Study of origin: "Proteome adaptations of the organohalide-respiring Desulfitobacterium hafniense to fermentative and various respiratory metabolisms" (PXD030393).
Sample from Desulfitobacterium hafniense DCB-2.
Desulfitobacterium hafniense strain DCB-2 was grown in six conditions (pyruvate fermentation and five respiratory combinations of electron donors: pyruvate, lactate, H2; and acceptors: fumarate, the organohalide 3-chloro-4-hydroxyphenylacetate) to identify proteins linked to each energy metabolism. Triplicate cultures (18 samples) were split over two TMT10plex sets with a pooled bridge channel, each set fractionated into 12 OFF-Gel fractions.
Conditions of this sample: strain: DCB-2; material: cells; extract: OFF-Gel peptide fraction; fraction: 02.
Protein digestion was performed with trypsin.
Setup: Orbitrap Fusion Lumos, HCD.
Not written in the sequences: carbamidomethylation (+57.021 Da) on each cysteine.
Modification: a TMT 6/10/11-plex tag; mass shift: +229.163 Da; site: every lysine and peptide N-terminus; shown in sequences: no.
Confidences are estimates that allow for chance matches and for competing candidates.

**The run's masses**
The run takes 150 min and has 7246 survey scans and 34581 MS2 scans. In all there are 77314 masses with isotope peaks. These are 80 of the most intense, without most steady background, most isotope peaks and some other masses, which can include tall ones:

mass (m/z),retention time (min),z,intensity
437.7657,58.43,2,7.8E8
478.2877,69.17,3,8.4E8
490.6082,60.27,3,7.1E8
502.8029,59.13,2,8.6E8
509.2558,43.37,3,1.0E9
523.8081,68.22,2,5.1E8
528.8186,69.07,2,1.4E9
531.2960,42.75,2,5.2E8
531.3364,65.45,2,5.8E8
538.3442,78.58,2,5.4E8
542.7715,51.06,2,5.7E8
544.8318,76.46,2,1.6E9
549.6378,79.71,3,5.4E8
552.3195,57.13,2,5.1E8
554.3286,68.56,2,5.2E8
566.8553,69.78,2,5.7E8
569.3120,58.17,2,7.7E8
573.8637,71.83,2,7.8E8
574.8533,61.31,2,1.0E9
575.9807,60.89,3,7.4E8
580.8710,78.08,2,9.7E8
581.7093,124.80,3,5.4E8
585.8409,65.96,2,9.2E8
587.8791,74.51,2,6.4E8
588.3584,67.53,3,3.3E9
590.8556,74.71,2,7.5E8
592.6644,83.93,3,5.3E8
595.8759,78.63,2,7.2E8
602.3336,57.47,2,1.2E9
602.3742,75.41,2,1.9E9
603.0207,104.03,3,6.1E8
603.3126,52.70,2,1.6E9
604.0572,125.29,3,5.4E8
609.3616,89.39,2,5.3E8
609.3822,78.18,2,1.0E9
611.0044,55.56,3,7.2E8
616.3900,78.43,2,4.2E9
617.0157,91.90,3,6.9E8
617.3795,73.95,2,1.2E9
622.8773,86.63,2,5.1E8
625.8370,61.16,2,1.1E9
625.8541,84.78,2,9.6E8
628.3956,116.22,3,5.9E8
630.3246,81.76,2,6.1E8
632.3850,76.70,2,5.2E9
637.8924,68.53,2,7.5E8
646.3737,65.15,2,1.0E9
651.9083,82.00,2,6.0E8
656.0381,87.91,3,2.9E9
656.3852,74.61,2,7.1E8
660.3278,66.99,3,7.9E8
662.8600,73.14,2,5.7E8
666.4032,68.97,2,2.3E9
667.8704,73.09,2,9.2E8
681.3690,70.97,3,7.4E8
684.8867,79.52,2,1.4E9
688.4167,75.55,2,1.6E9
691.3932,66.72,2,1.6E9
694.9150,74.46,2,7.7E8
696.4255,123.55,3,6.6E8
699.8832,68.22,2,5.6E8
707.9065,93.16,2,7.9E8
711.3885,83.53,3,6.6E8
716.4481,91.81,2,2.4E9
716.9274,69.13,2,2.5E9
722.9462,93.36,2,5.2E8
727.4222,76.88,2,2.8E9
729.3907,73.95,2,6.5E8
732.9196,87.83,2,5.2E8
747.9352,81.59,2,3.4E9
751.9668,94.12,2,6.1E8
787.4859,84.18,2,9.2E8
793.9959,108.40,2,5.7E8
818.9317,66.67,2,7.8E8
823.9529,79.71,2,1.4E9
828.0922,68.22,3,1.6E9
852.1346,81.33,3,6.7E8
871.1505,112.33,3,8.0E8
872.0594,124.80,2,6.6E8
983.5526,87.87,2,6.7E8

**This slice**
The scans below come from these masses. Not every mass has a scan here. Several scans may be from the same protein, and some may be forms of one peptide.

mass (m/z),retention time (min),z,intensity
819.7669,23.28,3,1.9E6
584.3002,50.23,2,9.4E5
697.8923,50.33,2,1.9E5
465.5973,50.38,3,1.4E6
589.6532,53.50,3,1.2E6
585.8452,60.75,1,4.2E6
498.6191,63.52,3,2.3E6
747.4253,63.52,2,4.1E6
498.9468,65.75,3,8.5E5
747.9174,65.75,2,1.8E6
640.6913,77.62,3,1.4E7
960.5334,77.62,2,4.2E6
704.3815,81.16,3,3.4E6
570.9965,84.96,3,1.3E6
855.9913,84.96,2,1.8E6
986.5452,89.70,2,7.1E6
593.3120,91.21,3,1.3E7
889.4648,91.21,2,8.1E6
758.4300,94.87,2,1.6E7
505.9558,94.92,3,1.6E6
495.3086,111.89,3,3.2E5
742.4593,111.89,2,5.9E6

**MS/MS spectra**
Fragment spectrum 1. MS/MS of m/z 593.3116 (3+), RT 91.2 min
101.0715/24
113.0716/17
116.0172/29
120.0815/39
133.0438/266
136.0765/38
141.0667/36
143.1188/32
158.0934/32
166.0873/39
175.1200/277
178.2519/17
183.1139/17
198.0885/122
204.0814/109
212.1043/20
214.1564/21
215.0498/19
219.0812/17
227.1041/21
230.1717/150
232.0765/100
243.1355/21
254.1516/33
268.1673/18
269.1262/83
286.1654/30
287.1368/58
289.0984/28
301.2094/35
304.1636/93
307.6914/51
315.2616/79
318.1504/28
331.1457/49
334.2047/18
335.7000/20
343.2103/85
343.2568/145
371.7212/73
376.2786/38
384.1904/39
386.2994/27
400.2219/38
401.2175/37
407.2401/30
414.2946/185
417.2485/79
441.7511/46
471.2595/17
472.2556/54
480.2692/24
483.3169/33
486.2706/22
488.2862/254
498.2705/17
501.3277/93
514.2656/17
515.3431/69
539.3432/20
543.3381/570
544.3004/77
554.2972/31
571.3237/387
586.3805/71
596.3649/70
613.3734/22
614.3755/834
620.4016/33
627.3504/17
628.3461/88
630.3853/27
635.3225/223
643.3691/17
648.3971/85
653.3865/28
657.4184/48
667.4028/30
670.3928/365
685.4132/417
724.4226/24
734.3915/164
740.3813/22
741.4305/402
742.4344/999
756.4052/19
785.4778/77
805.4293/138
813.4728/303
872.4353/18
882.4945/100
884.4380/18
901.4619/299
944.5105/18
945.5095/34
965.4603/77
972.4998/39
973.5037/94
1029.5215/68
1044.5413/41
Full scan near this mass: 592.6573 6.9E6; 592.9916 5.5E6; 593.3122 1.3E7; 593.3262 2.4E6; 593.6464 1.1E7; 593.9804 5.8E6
Peak labels: 175.1200 is y1, 304.1636 is y2, 417.2485 is y3, 488.2862 is y4, 635.3225 is y5, 734.3915 is y6, 805.4293 is y7, 965.4603 is y8, 343.2568 is b1, 414.2946 is b2, 543.3381 is b3, 614.3755 is b4, 685.4132 is b5, 742.4344 is b6, 813.4728 is b7, 973.5037 is b8, 1044.5413 is b9, 158.0934 is y1-NH3, 287.1368 is y2-NH3, 400.2219 is y3-NH3, 471.2595 is y4-NH3, 571.3237 is y5-CH4SO, 670.3928 is y6-CH4SO, 741.4305 is y7-CH4SO, 901.4619 is y8-CH4SO, 972.4998 is y9-CH4SO, 1029.5215 is y10-CH4SO, 596.3649 is b4-H2O, 667.4028 is b5-H2O, 724.4226 is b6-H2O, 315.2616 is a1, 386.2994 is a2, 515.3431 is a3, 586.3805 is a4, 657.4184 is a5, 785.4778 is a7, 945.5095 is a8, 204.0814 is AC-CO internal, 219.0812 is M[+15.9949]A internal, 232.0765 is AC internal, 243.1355 is LE internal, 289.0984 is GAC internal, 318.1504 is AVM[+15.9949] internal, 331.1457 is CAV internal, 133.0438 is imm C(cam), 230.1717 is tag ion
Matches:
1. IAEAAGACAVM[+15.9949]ALER (prob. 0.99)
From: Pyridoxal 5'-phosphate synthase subunit PdxS (pdxS, B8FZR3)

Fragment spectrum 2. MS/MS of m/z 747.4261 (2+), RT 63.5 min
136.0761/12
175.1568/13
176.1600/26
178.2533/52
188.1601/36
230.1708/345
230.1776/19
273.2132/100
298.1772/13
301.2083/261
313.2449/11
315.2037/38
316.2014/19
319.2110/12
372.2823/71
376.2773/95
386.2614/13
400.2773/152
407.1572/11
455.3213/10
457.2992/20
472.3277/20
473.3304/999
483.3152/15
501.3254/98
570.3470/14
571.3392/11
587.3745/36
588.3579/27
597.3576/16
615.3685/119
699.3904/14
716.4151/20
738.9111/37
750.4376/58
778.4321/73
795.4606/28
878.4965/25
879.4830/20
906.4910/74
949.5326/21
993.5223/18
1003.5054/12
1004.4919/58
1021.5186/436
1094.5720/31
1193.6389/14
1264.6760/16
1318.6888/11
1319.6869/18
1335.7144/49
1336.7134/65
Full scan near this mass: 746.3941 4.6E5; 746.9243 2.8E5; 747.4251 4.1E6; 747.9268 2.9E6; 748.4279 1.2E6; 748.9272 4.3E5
Peak labels: 376.2773 is y1, 473.3304 is y2, 588.3579 is y3, 716.4151 is y4, 879.4830 is y5, 993.5223 is y6, 1094.5720 is y7, 1193.6389 is y8, 301.2083 is b1, 400.2773 is b2, 501.3254 is b3, 615.3685 is b4, 778.4321 is b5, 906.4910 is b6, 1021.5186 is b7, 455.3213 is y2-H2O, 570.3470 is y3-H2O, 699.3904 is y4-NH3, 483.3152 is b3-H2O, 597.3576 is b4-H2O, 1003.5054 is b7-H2O, 1004.4919 is b7-NH3, 273.2132 is a1, 372.2823 is a2, 587.3745 is a4, 750.4376 is a5, 878.4965 is a6, 738.9111 is prec-NH3 2+, 407.1572 is YQD internal, 136.0761 is imm Y, 230.1708 is tag ion
Matches:
1. AVTNYQDPK (prob. 0.99)
From: Pyridoxal 5'-phosphate synthase subunit PdxS (pdxS, B8FZR3)

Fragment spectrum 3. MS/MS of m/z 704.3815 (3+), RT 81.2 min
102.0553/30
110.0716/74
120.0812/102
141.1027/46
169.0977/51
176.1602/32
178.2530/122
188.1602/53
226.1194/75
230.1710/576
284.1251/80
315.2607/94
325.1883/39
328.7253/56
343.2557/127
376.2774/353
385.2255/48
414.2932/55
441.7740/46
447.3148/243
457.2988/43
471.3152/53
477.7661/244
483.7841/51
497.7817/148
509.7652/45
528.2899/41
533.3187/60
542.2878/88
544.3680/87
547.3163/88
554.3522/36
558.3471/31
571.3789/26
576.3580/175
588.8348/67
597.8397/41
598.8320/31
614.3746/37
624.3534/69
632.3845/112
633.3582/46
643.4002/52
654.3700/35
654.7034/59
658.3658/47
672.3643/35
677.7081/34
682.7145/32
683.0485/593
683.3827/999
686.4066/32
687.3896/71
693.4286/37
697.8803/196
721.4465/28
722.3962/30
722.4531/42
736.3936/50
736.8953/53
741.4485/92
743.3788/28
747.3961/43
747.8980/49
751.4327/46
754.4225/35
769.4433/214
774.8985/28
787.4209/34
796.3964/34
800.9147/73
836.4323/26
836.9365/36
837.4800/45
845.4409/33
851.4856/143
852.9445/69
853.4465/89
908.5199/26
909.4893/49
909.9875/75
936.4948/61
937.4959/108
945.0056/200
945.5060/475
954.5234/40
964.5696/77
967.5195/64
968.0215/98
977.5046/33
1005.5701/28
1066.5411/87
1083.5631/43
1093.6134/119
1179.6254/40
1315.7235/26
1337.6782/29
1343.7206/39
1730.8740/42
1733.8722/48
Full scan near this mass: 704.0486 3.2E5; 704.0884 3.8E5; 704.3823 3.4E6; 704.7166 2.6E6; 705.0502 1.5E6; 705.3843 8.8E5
Peak labels: 376.2774 is y1, 447.3148 is y2, 576.3580 is y3, 851.4856 is y5, 964.5696 is y6, 1093.6134 is y7, 1337.6782 is y9, 747.3961 is y10 2+, 343.2557 is b1, 414.2932 is b2, 471.3152 is b3, 509.7652 is b7 2+, 558.3471 is y3-H2O, 686.4066 is y4-H2O, 687.3896 is y4-NH3, 554.3522 is b4-CH4SO, 954.5234 is b7-CH4SO, 1083.5631 is b8-CH4SO, 1343.7206 is b10-CH4SO, 315.2607 is a1, 683.0485 is prec-CH4SO 3+, 102.0553 is imm E, 120.0812 is imm F, 230.1710 is tag ion, 683.3827 is prec-CH4SO 3+ iso1, 747.8980 is y10 2+ iso1
Matches:
1. LAGM[+15.9949]REDELFQEAK (prob. 0.99)
From: Pyridoxal 5'-phosphate synthase subunit PdxS (pdxS, B8FZR3)

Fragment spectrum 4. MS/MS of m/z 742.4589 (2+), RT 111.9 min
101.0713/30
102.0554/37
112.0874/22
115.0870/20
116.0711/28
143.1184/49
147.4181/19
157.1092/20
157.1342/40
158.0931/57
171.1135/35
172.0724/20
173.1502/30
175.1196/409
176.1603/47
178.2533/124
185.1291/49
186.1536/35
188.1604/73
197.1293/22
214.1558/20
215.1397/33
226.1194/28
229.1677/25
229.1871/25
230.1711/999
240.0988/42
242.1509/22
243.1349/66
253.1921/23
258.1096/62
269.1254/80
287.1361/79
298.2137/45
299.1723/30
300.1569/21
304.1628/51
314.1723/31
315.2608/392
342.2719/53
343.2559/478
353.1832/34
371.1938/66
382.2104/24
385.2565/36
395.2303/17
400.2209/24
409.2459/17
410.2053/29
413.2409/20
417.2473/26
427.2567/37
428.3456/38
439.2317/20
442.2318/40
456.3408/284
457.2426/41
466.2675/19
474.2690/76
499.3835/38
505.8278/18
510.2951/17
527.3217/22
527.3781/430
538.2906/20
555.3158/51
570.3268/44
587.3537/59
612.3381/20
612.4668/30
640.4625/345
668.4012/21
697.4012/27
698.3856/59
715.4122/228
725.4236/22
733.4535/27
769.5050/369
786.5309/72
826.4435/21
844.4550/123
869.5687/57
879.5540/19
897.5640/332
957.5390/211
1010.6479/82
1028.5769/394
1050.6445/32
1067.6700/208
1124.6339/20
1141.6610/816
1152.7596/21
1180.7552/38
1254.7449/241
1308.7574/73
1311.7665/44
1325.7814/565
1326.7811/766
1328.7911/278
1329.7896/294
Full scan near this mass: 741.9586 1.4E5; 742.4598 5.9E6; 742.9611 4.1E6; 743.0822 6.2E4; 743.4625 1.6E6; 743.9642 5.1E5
Peak labels: 175.1196 is y1, 304.1628 is y2, 417.2473 is y3, 474.2690 is y4, 587.3537 is y5, 715.4122 is y6, 844.4550 is y7, 957.5390 is y8, 1028.5769 is y9, 1141.6610 is y10, 343.2559 is b1, 456.3408 is b2, 527.3781 is b3, 640.4625 is b4, 769.5050 is b5, 897.5640 is b6, 1010.6479 is b7, 1067.6700 is b8, 1180.7552 is b9, 157.1092 is y1-H2O, 158.0931 is y1-NH3, 287.1361 is y2-NH3, 400.2209 is y3-NH3, 457.2426 is y4-NH3, 570.3268 is y5-NH3, 697.4012 is y6-H2O, 698.3856 is y6-NH3, 826.4435 is y7-H2O, 1124.6339 is y10-NH3, 879.5540 is b6-H2O, 1050.6445 is b8-NH3, 315.2608 is a1, 428.3456 is a2, 499.3835 is a3, 612.4668 is a4, 869.5687 is a6, 1152.7596 is a9, 733.4535 is prec-H2O 2+, 143.1184 is LG-CO internal, 157.1342 is LA-CO internal, 171.1135 is LG internal, 185.1291 is LA internal, 214.1558 is QL-CO internal, 215.1397 is LE-CO internal, 240.0988 is EQ-H2O internal, 242.1509 is QL internal, 243.1349 is LE internal, 258.1096 is EQ internal, 298.2137 is LAL internal, 299.1723 is QLG internal, 300.1569 is GLE internal, 314.1723 is ALE internal, 353.1832 is LEQ-H2O internal, 371.1938 is LEQ internal, 413.2409 is LGLE internal, 427.2567 is LALE internal, 442.2318 is ALEQ internal, 101.0713 is imm Q, 102.0554 is imm E, 112.0874 is imm R-NH3, 230.1711 is tag ion
Matches:
1. ILALEQLGLER (prob. 0.99)
From: Rqc2 homolog RqcH (rqcH, B8FSE3)

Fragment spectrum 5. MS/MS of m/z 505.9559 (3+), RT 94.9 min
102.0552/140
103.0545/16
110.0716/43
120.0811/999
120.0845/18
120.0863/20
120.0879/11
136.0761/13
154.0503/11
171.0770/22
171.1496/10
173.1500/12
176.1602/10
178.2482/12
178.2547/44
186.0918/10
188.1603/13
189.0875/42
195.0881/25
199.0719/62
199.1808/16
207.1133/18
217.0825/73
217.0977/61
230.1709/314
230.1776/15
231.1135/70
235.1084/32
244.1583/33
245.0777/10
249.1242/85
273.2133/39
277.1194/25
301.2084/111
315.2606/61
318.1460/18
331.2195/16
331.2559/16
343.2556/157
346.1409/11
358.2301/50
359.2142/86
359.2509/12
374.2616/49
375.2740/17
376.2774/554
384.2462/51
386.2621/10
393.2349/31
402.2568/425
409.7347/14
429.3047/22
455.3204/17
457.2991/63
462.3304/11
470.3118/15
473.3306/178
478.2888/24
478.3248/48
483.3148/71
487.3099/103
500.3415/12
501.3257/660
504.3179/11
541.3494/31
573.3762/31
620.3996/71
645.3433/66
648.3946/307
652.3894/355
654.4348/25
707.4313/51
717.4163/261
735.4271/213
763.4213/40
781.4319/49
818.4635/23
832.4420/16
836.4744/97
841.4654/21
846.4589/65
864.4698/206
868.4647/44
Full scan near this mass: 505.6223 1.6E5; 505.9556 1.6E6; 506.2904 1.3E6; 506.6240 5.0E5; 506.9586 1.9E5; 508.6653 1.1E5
Peak labels: 376.2774 is y1, 652.3894 is y3, 781.4319 is y4, 868.4647 is y5, 301.2084 is b1, 402.2568 is b2, 501.3257 is b3, 648.3946 is b4, 735.4271 is b5, 864.4698 is b6, 359.2509 is y1-NH3, 487.3099 is y2-H2O, 244.1583 is y2-H2O 2+, 763.4213 is y4-H2O, 384.2462 is b2-H2O, 483.3148 is b3-H2O, 717.4163 is b5-H2O, 846.4589 is b6-H2O, 273.2133 is a1, 374.2616 is a2, 473.3306 is a3, 620.3996 is a4, 707.4313 is a5, 836.4744 is a6, 189.0875 is SE-CO internal, 199.0719 is SE-H2O internal, 207.1133 is FS-CO internal, 217.0825 is SE internal, 217.0977 is FS-H2O internal, 235.1084 is FS internal, 249.1242 is EF-CO internal, 277.1194 is EF internal, 102.0552 is imm E, 120.0811 is imm F, 230.1709 is tag ion
Matches:
1. ATVFSEFEK (prob. 0.99)
From: Inner-membrane translocator (Dhaf_4552, B8FWQ5)

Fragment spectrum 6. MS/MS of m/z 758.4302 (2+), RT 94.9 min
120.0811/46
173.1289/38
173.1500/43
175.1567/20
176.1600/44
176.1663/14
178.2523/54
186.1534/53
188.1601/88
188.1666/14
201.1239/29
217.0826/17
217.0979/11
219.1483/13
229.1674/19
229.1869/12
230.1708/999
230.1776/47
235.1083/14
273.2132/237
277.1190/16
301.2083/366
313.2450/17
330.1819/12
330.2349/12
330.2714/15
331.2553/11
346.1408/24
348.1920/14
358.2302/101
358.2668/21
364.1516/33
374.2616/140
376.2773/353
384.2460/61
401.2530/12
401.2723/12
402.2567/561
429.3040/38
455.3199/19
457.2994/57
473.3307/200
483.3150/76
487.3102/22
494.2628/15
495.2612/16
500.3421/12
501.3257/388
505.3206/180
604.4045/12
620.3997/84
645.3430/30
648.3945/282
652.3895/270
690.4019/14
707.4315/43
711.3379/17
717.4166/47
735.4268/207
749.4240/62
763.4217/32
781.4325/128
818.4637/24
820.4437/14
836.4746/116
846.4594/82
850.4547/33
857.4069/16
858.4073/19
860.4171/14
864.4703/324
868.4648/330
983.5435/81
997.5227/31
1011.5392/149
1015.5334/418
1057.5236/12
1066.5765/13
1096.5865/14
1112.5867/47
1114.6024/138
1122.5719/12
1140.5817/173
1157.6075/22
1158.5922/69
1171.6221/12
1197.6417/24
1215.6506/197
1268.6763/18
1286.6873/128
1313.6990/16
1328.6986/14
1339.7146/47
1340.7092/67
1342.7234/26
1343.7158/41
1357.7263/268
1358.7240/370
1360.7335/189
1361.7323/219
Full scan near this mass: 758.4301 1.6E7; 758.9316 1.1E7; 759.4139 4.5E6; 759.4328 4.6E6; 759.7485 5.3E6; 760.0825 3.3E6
The same neutral mass as scan 5, in a different charge state and at about the same time. The peaks in common include that scan's b3, b4, b5, b6, y1, y3, y4 and y5.
Peak labels: 376.2773 is y1, 505.3206 is y2, 652.3895 is y3, 781.4325 is y4, 868.4648 is y5, 1015.5334 is y6, 1114.6024 is y7, 1215.6506 is y8, 301.2083 is b1, 402.2567 is b2, 501.3257 is b3, 648.3945 is b4, 735.4268 is b5, 864.4703 is b6, 1011.5392 is b7, 1140.5817 is b8, 358.2668 is y1-H2O, 487.3102 is y2-H2O, 763.4217 is y4-H2O, 850.4547 is y5-H2O, 997.5227 is y6-H2O, 1096.5865 is y7-H2O, 1197.6417 is y8-H2O, 384.2460 is b2-H2O, 483.3150 is b3-H2O, 717.4166 is b5-H2O, 846.4594 is b6-H2O, 1122.5719 is b8-H2O, 273.2132 is a1, 374.2616 is a2, 473.3307 is a3, 620.3997 is a4, 707.4315 is a5, 836.4746 is a6, 983.5435 is a7, 1112.5867 is a8, 749.4240 is prec-H2O 2+, 173.1289 is TV-CO internal, 201.1239 is TV internal, 217.0826 is SE internal, 217.0979 is FS-H2O internal, 235.1083 is FS internal, 277.1190 is EF internal, 330.1819 is TVF-H2O internal, 346.1408 is FSE-H2O internal, 348.1920 is TVF internal, 364.1516 is FSE internal, 120.0811 is imm F, 230.1708 is tag ion
Matches:
1. ATVFSEFEK (prob. 0.99)
From: Inner-membrane translocator (Dhaf_4552, B8FWQ5)

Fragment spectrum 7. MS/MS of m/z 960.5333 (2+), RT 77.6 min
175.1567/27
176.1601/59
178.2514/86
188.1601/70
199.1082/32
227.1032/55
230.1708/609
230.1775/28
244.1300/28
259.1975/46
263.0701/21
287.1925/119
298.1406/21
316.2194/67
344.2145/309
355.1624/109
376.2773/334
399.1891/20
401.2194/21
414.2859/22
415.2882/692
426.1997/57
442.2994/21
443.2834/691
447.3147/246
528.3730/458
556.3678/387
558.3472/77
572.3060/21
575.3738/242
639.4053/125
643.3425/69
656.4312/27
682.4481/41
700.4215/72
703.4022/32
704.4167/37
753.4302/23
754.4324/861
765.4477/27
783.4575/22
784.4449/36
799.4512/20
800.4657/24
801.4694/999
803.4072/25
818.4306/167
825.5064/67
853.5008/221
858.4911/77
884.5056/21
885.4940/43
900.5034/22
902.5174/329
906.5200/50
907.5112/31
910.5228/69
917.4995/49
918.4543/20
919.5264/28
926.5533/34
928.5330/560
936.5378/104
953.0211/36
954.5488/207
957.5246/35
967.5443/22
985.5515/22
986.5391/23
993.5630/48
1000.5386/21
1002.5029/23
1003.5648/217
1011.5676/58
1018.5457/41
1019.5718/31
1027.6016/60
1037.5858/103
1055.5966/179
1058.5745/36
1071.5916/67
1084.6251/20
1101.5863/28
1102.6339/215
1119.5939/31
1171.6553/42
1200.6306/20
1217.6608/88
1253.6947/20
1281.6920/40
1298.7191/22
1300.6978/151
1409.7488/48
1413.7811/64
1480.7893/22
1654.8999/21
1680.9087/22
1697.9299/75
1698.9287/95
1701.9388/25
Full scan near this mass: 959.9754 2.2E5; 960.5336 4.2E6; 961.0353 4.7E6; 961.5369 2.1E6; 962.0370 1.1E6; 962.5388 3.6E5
Peak labels: 376.2773 is y1, 447.3147 is y2, 575.3738 is y3, 704.4167 is y4, 801.4694 is y5, 902.5174 is y6, 1003.5648 is y7, 1102.6339 is y8, 1217.6608 is y9, 287.1925 is b1, 344.2145 is b2, 443.2834 is b3, 556.3678 is b4, 703.4022 is b5, 818.4306 is b6, 917.4995 is b7, 1018.5457 is b8, 1119.5939 is b9, 558.3472 is y3-NH3, 783.4575 is y5-H2O, 784.4449 is y5-NH3, 884.5056 is y6-H2O, 885.4940 is y6-NH3, 985.5515 is y7-H2O, 986.5391 is y7-NH3, 1084.6251 is y8-H2O, 1200.6306 is y9-NH3, 1300.6978 is y10-CH4SO, 1413.7811 is y11-CH4SO, 639.4053 is b5-CH4SO, 754.4324 is b6-CH4SO, 853.5008 is b7-CH4SO, 954.5488 is b8-CH4SO, 1000.5386 is b8-H2O, 1055.5966 is b9-CH4SO, 1101.5863 is b9-H2O, 1281.6920 is b11-CH4SO, 1409.7488 is b12-CH4SO, 1480.7893 is b13-CH4SO, 259.1975 is a1, 316.2194 is a2, 415.2882 is a3, 528.3730 is a4, 928.5330 is prec-CH4SO 2+, 199.1082 is TP internal, 227.1032 is PE internal, 263.0701 is M[+15.9949]D internal, 355.1624 is PEQ internal, 426.1997 is PEQA internal, 230.1708 is tag ion
Matches:
1. GGVIM[+15.9949]DVTTPEQAK (prob. 0.99)
From: Pyridoxal 5'-phosphate synthase subunit PdxS (pdxS, B8FZR3)

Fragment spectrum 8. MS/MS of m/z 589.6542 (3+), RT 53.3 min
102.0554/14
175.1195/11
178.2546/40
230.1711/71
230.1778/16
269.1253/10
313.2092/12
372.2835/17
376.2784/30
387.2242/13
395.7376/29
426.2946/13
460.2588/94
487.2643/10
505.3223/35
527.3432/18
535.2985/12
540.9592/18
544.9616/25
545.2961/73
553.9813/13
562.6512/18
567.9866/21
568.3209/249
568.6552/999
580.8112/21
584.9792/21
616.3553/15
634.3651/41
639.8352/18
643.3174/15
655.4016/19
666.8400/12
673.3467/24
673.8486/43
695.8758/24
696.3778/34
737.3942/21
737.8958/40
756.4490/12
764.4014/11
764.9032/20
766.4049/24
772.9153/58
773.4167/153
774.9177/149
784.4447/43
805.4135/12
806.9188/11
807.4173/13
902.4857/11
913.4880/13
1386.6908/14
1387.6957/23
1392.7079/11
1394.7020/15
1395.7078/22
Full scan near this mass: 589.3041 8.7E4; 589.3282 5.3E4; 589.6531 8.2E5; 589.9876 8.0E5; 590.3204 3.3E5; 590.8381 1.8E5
Peak labels: 376.2784 is y1, 505.3223 is y2, 634.3651 is y3, 395.7376 is y4 2+, 460.2588 is y5 2+, 695.8758 is y9 2+, 616.3553 is y3-H2O, 387.2242 is y4-NH3 2+, 902.4857 is y5-NH3, 426.2946 is b2-CH4SO, 527.3432 is b3-CH4SO, 655.4016 is b4-CH4SO, 784.4447 is b5-CH4SO, 913.4880 is b6-CH4SO, 568.3209 is prec-CH4SO 3+, 102.0554 is imm E, 230.1711 is tag ion, 696.3778 is y9 2+ iso1
Matches:
1. M[+15.9949]LTQEEREEK (prob. 0.90)
From: Tryptophanase (tnaA, Q24Q61)

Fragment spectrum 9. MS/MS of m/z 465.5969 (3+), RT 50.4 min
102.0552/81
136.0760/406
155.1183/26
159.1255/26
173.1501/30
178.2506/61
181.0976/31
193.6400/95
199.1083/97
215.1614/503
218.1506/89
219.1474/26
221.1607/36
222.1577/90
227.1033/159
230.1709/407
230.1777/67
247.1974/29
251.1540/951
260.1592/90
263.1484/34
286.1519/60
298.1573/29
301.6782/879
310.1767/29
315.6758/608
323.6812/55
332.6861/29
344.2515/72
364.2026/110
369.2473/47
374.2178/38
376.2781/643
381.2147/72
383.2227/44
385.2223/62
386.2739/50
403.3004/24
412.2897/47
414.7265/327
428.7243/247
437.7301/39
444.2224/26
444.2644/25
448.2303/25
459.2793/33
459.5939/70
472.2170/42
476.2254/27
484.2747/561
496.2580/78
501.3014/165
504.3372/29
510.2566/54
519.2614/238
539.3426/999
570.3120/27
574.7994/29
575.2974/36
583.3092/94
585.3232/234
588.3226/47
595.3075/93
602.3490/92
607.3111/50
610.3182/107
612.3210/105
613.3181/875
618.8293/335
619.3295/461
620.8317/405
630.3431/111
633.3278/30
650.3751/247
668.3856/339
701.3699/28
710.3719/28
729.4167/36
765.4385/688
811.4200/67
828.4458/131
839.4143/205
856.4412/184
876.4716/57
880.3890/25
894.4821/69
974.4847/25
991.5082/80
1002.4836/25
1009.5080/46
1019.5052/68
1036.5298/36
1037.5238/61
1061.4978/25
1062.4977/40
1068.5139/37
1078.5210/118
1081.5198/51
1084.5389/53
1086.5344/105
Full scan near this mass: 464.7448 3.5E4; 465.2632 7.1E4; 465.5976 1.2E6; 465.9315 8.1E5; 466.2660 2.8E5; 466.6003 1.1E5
Peak labels: 376.2781 is y1, 539.3426 is y2, 668.3856 is y3, 765.4385 is y4, 383.2227 is y4 2+, 894.4821 is y5, 1009.5080 is y6, 386.2739 is b1, 193.6400 is b1 2+, 501.3014 is b2, 251.1540 is b2 2+, 630.3431 is b3, 315.6758 is b3 2+, 364.2026 is b4 2+, 856.4412 is b5, 428.7243 is b5 2+, 1019.5052 is b6, 510.2566 is b6 2+, 650.3751 is y3-H2O, 374.2178 is y4-H2O 2+, 876.4716 is y5-H2O, 991.5082 is y6-H2O, 496.2580 is y6-H2O 2+, 484.2747 is b2-NH3, 613.3181 is b3-NH3, 710.3719 is b4-NH3, 839.4143 is b5-NH3, 1002.4836 is b6-NH3, 602.3490 is a3, 828.4458 is a5, 459.5939 is prec-H2O 3+, 199.1083 is EP-CO internal, 227.1033 is EP internal, 102.0552 is imm E, 136.0760 is imm Y, 230.1709 is tag ion
Matches:
1. RDEPEYK (prob. 0.99)
From: Tryptophanase (tnaA, Q24Q61)

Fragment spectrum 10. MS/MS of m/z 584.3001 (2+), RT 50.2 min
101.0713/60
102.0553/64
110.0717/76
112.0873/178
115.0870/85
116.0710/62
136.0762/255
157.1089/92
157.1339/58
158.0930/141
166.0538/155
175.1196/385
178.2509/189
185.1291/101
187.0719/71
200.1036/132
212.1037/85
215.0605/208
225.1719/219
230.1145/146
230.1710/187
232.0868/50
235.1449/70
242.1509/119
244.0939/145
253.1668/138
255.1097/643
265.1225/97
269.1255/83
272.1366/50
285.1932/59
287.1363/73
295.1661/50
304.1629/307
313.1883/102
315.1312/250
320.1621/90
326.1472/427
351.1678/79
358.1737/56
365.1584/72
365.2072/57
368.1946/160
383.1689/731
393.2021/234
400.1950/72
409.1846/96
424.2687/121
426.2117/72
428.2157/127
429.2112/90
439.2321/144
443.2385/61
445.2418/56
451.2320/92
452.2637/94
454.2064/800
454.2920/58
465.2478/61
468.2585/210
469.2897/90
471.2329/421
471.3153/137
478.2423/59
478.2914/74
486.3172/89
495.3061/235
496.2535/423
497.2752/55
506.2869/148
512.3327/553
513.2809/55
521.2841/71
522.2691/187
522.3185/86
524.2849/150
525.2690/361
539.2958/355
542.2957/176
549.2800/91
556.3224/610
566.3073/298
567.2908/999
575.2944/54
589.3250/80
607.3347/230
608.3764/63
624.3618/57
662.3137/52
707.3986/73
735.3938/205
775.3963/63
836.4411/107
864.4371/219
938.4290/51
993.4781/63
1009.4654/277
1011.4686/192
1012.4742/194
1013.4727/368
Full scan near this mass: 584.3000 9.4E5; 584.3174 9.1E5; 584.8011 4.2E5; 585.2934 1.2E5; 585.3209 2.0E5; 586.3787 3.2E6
Peak labels: 175.1196 is y1, 304.1629 is y2, 662.3137 is y5, 775.3963 is y6, 393.2021 is b1, 506.2869 is b2, 607.3347 is b3, 735.3938 is b4, 864.4371 is b5, 993.4781 is b6, 157.1089 is y1-H2O, 158.0930 is y1-NH3, 287.1363 is y2-NH3, 589.3250 is b3-H2O, 365.2072 is a1, 478.2914 is a2, 707.3986 is a4, 836.4411 is a5, 575.2944 is prec-H2O 2+, 101.0713 is imm Q, 102.0553 is imm E, 112.0873 is imm R-NH3, 230.1710 is tag ion
Matches:
1. M[+31.9898]LTQEER (prob. 0.40)
2. other (prob. 0.60)
From: Tryptophanase (tnaA, Q24Q61), if the peptide is right

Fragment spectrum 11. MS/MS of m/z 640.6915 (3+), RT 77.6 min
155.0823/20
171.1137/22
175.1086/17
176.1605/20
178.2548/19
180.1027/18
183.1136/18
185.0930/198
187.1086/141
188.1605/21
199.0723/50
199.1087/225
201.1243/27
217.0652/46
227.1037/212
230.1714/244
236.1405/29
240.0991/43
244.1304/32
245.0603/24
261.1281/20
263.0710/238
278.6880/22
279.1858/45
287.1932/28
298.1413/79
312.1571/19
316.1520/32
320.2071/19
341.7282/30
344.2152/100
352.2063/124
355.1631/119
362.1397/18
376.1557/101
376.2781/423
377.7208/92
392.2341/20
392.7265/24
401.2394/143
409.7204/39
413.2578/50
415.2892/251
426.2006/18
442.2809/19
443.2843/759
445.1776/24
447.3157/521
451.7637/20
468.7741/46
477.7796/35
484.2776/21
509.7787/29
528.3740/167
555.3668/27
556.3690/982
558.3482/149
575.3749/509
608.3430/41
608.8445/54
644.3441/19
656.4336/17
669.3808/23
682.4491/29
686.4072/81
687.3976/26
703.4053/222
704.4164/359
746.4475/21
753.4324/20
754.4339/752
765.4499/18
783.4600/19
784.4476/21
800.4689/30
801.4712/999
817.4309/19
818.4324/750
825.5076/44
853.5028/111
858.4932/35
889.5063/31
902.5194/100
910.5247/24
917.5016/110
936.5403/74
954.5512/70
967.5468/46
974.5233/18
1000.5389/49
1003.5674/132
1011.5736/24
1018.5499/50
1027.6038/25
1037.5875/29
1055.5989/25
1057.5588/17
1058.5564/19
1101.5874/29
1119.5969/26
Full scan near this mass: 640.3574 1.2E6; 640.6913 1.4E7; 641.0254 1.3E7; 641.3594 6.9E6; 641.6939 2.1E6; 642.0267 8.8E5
The same neutral mass as scan 7, in a different charge state and at about the same time. Recurring here: that scan's b9, y1, y2, y3, y4, y5, y6 and y7.
Peak labels: 376.2781 is y1, 447.3157 is y2, 575.3749 is y3, 704.4164 is y4, 801.4712 is y5, 401.2394 is y5 2+, 902.5194 is y6, 451.7637 is y6 2+, 1003.5674 is y7, 287.1932 is b1, 344.2152 is b2, 443.2843 is b3, 556.3690 is b4, 703.4053 is b5, 818.4324 is b6, 917.5016 is b7, 1018.5499 is b8, 1119.5969 is b9, 558.3482 is y3-NH3, 686.4072 is y4-H2O, 687.3976 is y4-NH3, 783.4600 is y5-H2O, 784.4476 is y5-NH3, 392.2341 is y5-H2O 2+, 392.7265 is y5-NH3 2+, 754.4339 is b6-CH4SO, 853.5028 is b7-CH4SO, 954.5512 is b8-CH4SO, 1000.5389 is b8-H2O, 1055.5989 is b9-CH4SO, 1101.5874 is b9-H2O, 415.2892 is a3, 528.3740 is a4, 889.5063 is a7, 171.1137 is TP-CO internal, 183.1136 is VT-H2O internal, 199.1087 is TP internal, 201.1243 is VT internal, 227.1037 is PE internal, 261.1281 is IM[+15.9949] internal, 263.0710 is M[+15.9949]D internal, 298.1413 is DVT-H2O internal, 316.1520 is DVT internal, 355.1631 is PEQ internal, 362.1397 is M[+15.9949]DV internal, 376.1557 is IM[+15.9949]D internal, 426.2006 is PEQA internal, 230.1714 is tag ion
Matches:
1. GGVIM[+15.9949]DVTTPEQAK (prob. 0.99)
From: Pyridoxal 5'-phosphate synthase subunit PdxS (pdxS, B8FZR3)

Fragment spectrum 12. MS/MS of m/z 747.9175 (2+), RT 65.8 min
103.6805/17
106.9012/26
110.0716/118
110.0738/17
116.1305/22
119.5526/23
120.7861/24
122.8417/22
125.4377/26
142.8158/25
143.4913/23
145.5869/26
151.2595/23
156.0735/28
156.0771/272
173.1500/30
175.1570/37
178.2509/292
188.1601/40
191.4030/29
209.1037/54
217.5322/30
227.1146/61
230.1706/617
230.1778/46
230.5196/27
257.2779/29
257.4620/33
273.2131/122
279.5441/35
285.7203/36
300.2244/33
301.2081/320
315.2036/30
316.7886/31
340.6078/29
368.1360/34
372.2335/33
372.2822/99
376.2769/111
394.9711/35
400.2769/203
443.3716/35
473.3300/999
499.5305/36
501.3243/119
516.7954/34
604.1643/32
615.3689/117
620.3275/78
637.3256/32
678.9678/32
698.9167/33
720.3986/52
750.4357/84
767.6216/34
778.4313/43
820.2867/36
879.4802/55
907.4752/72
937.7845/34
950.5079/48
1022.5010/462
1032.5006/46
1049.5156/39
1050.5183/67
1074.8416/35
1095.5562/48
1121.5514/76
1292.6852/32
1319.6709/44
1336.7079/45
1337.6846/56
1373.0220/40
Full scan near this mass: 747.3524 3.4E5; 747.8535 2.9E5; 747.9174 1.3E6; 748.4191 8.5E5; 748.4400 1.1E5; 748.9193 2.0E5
Compared with scan 2, the neutral mass is about 0.98 Da heavier. The peaks in common include that scan's b1, b2, b3, b4, b5, y1 and y2. Moved by the same mass: that scan's b6 to 907.4752, b7 to 1022.5010, y7 to 1095.5562.
Peak labels: 376.2769 is y1, 473.3300 is y2, 1095.5562 is y7, 301.2081 is b1, 400.2769 is b2, 501.3243 is b3, 615.3689 is b4, 778.4313 is b5, 907.4752 is b6, 1022.5010 is b7, 273.2131 is a1, 372.2822 is a2, 750.4357 is a5, 879.4802 is a6, 230.1706 is tag ion
Matches:
1. AVTNYQ[+0.9840]DPK (prob. 0.99)
From: Pyridoxal 5'-phosphate synthase subunit PdxS (pdxS, B8FZR3)

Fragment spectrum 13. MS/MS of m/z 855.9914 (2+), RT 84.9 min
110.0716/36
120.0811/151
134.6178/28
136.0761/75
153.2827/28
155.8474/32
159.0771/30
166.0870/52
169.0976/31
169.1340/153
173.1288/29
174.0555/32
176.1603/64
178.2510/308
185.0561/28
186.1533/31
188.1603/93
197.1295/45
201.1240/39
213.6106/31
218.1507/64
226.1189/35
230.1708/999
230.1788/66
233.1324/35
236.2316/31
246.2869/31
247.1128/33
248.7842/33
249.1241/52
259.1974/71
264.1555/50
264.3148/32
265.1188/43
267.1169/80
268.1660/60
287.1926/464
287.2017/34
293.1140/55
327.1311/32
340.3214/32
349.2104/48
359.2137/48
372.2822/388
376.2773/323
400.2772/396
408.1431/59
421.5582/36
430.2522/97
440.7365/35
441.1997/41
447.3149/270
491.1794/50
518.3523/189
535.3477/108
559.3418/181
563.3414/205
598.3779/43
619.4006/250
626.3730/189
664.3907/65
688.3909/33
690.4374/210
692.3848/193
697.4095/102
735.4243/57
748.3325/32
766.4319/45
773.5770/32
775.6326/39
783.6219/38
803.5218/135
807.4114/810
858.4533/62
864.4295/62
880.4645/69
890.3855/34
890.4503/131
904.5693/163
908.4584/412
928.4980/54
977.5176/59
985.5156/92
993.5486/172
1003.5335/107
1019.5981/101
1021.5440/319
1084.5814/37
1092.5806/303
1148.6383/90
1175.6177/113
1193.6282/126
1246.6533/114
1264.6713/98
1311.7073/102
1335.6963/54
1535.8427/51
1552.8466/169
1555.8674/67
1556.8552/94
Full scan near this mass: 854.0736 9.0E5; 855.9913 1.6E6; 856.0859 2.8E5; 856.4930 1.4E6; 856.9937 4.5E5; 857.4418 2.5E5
Peak labels: 376.2773 is y1, 447.3149 is y2, 518.3523 is y3, 619.4006 is y4, 690.4374 is y5, 803.5218 is y6, 904.5693 is y7, 1019.5981 is y8, 1148.6383 is y9, 1311.7073 is y10, 287.1926 is b1, 400.2772 is b2, 563.3414 is b3, 692.3848 is b4, 807.4114 is b5, 908.4584 is b6, 1021.5440 is b7, 1092.5806 is b8, 1193.6282 is b9, 1264.6713 is b10, 1335.6963 is b11, 890.4503 is b6-H2O, 1003.5335 is b7-H2O, 1175.6177 is b9-H2O, 1246.6533 is b10-H2O, 259.1974 is a1, 372.2822 is a2, 535.3477 is a3, 664.3907 is a4, 880.4645 is a6, 993.5486 is a7, 265.1188 is YE-CO internal, 293.1140 is YE internal, 408.1431 is YED internal, 136.0761 is imm Y, 230.1708 is tag ion
Matches:
1. GIYEDTLATAAK (prob. 0.99)
From: Rqc2 homolog RqcH (rqcH, B8FSE3)

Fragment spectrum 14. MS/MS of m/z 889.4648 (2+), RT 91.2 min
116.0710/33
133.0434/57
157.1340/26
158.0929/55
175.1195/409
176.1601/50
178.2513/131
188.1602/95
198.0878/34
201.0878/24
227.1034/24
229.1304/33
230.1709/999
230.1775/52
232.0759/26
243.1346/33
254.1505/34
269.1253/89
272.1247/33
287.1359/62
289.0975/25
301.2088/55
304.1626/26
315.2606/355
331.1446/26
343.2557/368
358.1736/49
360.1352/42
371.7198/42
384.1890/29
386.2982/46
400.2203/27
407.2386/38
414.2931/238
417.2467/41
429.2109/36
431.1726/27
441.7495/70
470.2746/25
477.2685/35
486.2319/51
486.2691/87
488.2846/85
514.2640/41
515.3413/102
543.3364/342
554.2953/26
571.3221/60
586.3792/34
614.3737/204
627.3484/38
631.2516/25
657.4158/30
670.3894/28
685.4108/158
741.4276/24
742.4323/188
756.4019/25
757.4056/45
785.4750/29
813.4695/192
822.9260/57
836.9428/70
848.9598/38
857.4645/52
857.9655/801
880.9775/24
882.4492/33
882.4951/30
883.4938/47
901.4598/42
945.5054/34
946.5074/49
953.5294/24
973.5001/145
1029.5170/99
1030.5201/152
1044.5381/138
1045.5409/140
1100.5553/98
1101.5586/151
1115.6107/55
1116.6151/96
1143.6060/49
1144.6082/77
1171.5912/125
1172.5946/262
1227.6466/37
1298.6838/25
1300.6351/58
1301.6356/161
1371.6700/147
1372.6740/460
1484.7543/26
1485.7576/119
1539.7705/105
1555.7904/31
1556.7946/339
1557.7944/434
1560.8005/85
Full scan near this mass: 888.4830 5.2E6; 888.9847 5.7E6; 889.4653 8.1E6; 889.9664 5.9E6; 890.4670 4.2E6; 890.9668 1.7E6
Same neutral mass as scan 1, in a different charge state and at about the same time. Shared peaks include scan 1's b6, b7, b8, b9, y1, y2, y3 and y4.
Peak labels: 175.1195 is y1, 304.1626 is y2, 417.2467 is y3, 488.2846 is y4, 343.2557 is b1, 414.2931 is b2, 543.3364 is b3, 614.3737 is b4, 685.4108 is b5, 742.4323 is b6, 813.4695 is b7, 973.5001 is b8, 1044.5381 is b9, 1143.6060 is b10, 158.0929 is y1-NH3, 287.1359 is y2-NH3, 400.2203 is y3-NH3, 470.2746 is y4-H2O, 571.3221 is y5-CH4SO, 670.3894 is y6-CH4SO, 741.4276 is y7-CH4SO, 901.4598 is y8-CH4SO, 1029.5170 is y10-CH4SO, 1100.5553 is y11-CH4SO, 1171.5912 is y12-CH4SO, 1300.6351 is y13-CH4SO, 1371.6700 is y14-CH4SO, 315.2606 is a1, 386.2982 is a2, 515.3413 is a3, 586.3792 is a4, 657.4158 is a5, 785.4750 is a7, 945.5054 is a8, 1115.6107 is a10, 857.4645 is prec-CH4SO 2+, 272.1247 is AEA internal, 289.0975 is GAC internal, 331.1446 is CAV internal, 360.1352 is AGAC internal, 133.0434 is imm C(cam), 230.1709 is tag ion, 1045.5409 is b9 iso1
Matches:
1. IAEAAGACAVM[+15.9949]ALER (prob. 0.99)
From: Pyridoxal 5'-phosphate synthase subunit PdxS (pdxS, B8FZR3)

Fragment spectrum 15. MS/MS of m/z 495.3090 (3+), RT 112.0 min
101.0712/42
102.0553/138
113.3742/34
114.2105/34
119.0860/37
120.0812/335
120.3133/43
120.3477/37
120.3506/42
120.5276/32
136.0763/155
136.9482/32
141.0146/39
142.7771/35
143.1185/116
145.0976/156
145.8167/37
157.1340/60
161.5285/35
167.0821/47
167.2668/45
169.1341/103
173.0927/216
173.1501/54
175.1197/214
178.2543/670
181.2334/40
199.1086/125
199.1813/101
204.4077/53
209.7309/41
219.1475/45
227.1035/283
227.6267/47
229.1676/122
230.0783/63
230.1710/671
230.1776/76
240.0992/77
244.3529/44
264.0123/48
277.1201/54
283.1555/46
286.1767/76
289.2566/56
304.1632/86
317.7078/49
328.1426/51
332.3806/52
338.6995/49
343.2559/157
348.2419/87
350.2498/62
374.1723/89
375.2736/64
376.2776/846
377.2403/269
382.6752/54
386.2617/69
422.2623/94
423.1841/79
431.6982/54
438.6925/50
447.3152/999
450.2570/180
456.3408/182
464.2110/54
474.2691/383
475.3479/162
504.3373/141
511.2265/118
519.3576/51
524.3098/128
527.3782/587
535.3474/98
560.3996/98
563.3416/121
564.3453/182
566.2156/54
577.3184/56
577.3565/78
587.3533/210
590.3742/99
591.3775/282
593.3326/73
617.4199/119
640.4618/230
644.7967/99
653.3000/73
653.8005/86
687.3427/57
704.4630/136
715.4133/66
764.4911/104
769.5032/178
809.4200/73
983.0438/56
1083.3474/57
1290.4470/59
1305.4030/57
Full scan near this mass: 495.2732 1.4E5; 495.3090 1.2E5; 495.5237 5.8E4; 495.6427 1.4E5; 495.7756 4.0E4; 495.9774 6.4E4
The same neutral mass as scan 4, at another charge and at about the same time. Recurring here: scan 4's b3, b4, b5, y1, y2, y4, y5 and y6.
Peak labels: 175.1197 is y1, 304.1632 is y2, 474.2691 is y4, 587.3533 is y5, 715.4133 is y6, 343.2559 is b1, 456.3408 is b2, 527.3782 is b3, 640.4618 is b4, 769.5032 is b5, 101.0712 is imm Q, 102.0553 is imm E, 230.1710 is tag ion
Matches:
1. ILALEQLGLER (prob. 0.99)
From: Rqc2 homolog RqcH (rqcH, B8FSE3)

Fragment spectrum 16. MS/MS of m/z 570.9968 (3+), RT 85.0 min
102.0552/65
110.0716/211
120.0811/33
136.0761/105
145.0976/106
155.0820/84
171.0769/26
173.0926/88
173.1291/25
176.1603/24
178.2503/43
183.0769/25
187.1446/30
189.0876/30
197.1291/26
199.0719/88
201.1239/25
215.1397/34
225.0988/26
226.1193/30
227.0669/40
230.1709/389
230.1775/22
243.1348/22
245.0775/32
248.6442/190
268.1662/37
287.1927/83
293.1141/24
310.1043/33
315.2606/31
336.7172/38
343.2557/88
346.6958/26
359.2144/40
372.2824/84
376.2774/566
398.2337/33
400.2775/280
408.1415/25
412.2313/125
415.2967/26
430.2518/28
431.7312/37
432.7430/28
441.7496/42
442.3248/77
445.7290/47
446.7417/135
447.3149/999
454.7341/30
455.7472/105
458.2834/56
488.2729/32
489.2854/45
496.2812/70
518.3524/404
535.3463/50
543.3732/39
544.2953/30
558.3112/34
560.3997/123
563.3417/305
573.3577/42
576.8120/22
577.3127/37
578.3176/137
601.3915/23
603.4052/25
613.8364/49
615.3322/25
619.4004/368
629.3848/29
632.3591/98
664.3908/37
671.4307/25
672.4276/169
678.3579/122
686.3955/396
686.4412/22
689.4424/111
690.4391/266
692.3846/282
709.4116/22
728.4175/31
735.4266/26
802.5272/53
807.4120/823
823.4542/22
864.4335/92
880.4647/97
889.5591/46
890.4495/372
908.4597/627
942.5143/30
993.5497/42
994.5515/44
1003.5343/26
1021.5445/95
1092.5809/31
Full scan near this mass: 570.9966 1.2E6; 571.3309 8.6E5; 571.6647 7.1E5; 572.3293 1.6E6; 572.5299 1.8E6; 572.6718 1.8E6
Same neutral mass as scan 13, at another charge and at about the same time. The peaks in common include that scan's b6, b7, b8, y1, y2, y3, y4 and y5.
Peak labels: 376.2774 is y1, 447.3149 is y2, 518.3524 is y3, 619.4004 is y4, 690.4391 is y5, 287.1927 is b1, 400.2775 is b2, 563.3417 is b3, 692.3846 is b4, 807.4120 is b5, 908.4597 is b6, 1021.5445 is b7, 1092.5809 is b8, 601.3915 is y4-H2O, 672.4276 is y5-H2O, 336.7172 is y5-H2O 2+, 890.4495 is b6-H2O, 1003.5343 is b7-H2O, 372.2824 is a2, 535.3463 is a3, 664.3908 is a4, 880.4647 is a6, 993.5497 is a7, 145.0976 is AT-CO internal, 155.0820 is AT-H2O internal, 173.0926 is AT internal, 187.1446 is TL-CO internal, 197.1291 is TL-H2O internal, 215.1397 is TL internal, 227.0669 is ED-H2O internal, 245.0775 is ED internal, 293.1141 is YE internal, 408.1415 is YED internal, 102.0552 is imm E, 136.0761 is imm Y, 230.1709 is tag ion, 994.5515 is a7 iso1
Matches:
1. GIYEDTLATAAK (prob. 0.99)
From: Rqc2 homolog RqcH (rqcH, B8FSE3)

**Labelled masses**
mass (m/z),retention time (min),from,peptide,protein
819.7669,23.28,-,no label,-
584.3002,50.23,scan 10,M[+31.9898]LTQEER (only a guess),"tnaA, if the peptide is right"
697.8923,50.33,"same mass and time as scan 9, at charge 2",RDEPEYK,tnaA
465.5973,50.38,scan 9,RDEPEYK,tnaA
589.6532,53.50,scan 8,M[+15.9949]LTQEEREEK,tnaA
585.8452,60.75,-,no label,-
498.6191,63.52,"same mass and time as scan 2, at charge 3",AVTNYQDPK,pdxS
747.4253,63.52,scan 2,AVTNYQDPK,pdxS
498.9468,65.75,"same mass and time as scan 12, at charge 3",AVTNYQ[+0.9840]DPK,pdxS
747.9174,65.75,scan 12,AVTNYQ[+0.9840]DPK,pdxS
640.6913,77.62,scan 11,GGVIM[+15.9949]DVTTPEQAK,pdxS
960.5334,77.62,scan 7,GGVIM[+15.9949]DVTTPEQAK,pdxS
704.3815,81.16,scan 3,LAGM[+15.9949]REDELFQEAK,pdxS
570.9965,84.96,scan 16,GIYEDTLATAAK,rqcH
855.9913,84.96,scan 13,GIYEDTLATAAK,rqcH
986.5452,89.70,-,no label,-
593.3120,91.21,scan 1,IAEAAGACAVM[+15.9949]ALER,pdxS
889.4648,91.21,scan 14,IAEAAGACAVM[+15.9949]ALER,pdxS
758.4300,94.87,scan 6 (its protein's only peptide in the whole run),ATVFSEFEK,Inner-membrane translocator (B8FWQ5) (rests on one peptide)
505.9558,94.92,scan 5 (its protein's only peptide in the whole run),ATVFSEFEK,Inner-membrane translocator (B8FWQ5) (rests on one peptide)
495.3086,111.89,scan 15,ILALEQLGLER,rqcH
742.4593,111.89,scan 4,ILALEQLGLER,rqcH

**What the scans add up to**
- Scans 1, 2, 3, 7, 11, 12 and 14: 4 peptides of Pyridoxal 5'-phosphate synthase subunit PdxS (pdxS, B8FZR3). These scans cover residues 18-46, 173-186 and 253-261 of its 291 residues.
- Scans 4, 13, 15 and 16: 2 peptides of Rqc2 homolog RqcH (rqcH, B8FSE3). These scans cover residues 88-98 and 332-343 of its 652 residues.
- Scans 8 and 9: 2 peptides of Tryptophanase (tnaA, Q24Q61). These scans cover residues 25-34 and 234-240 of its 467 residues. Scan 10 may belong here too.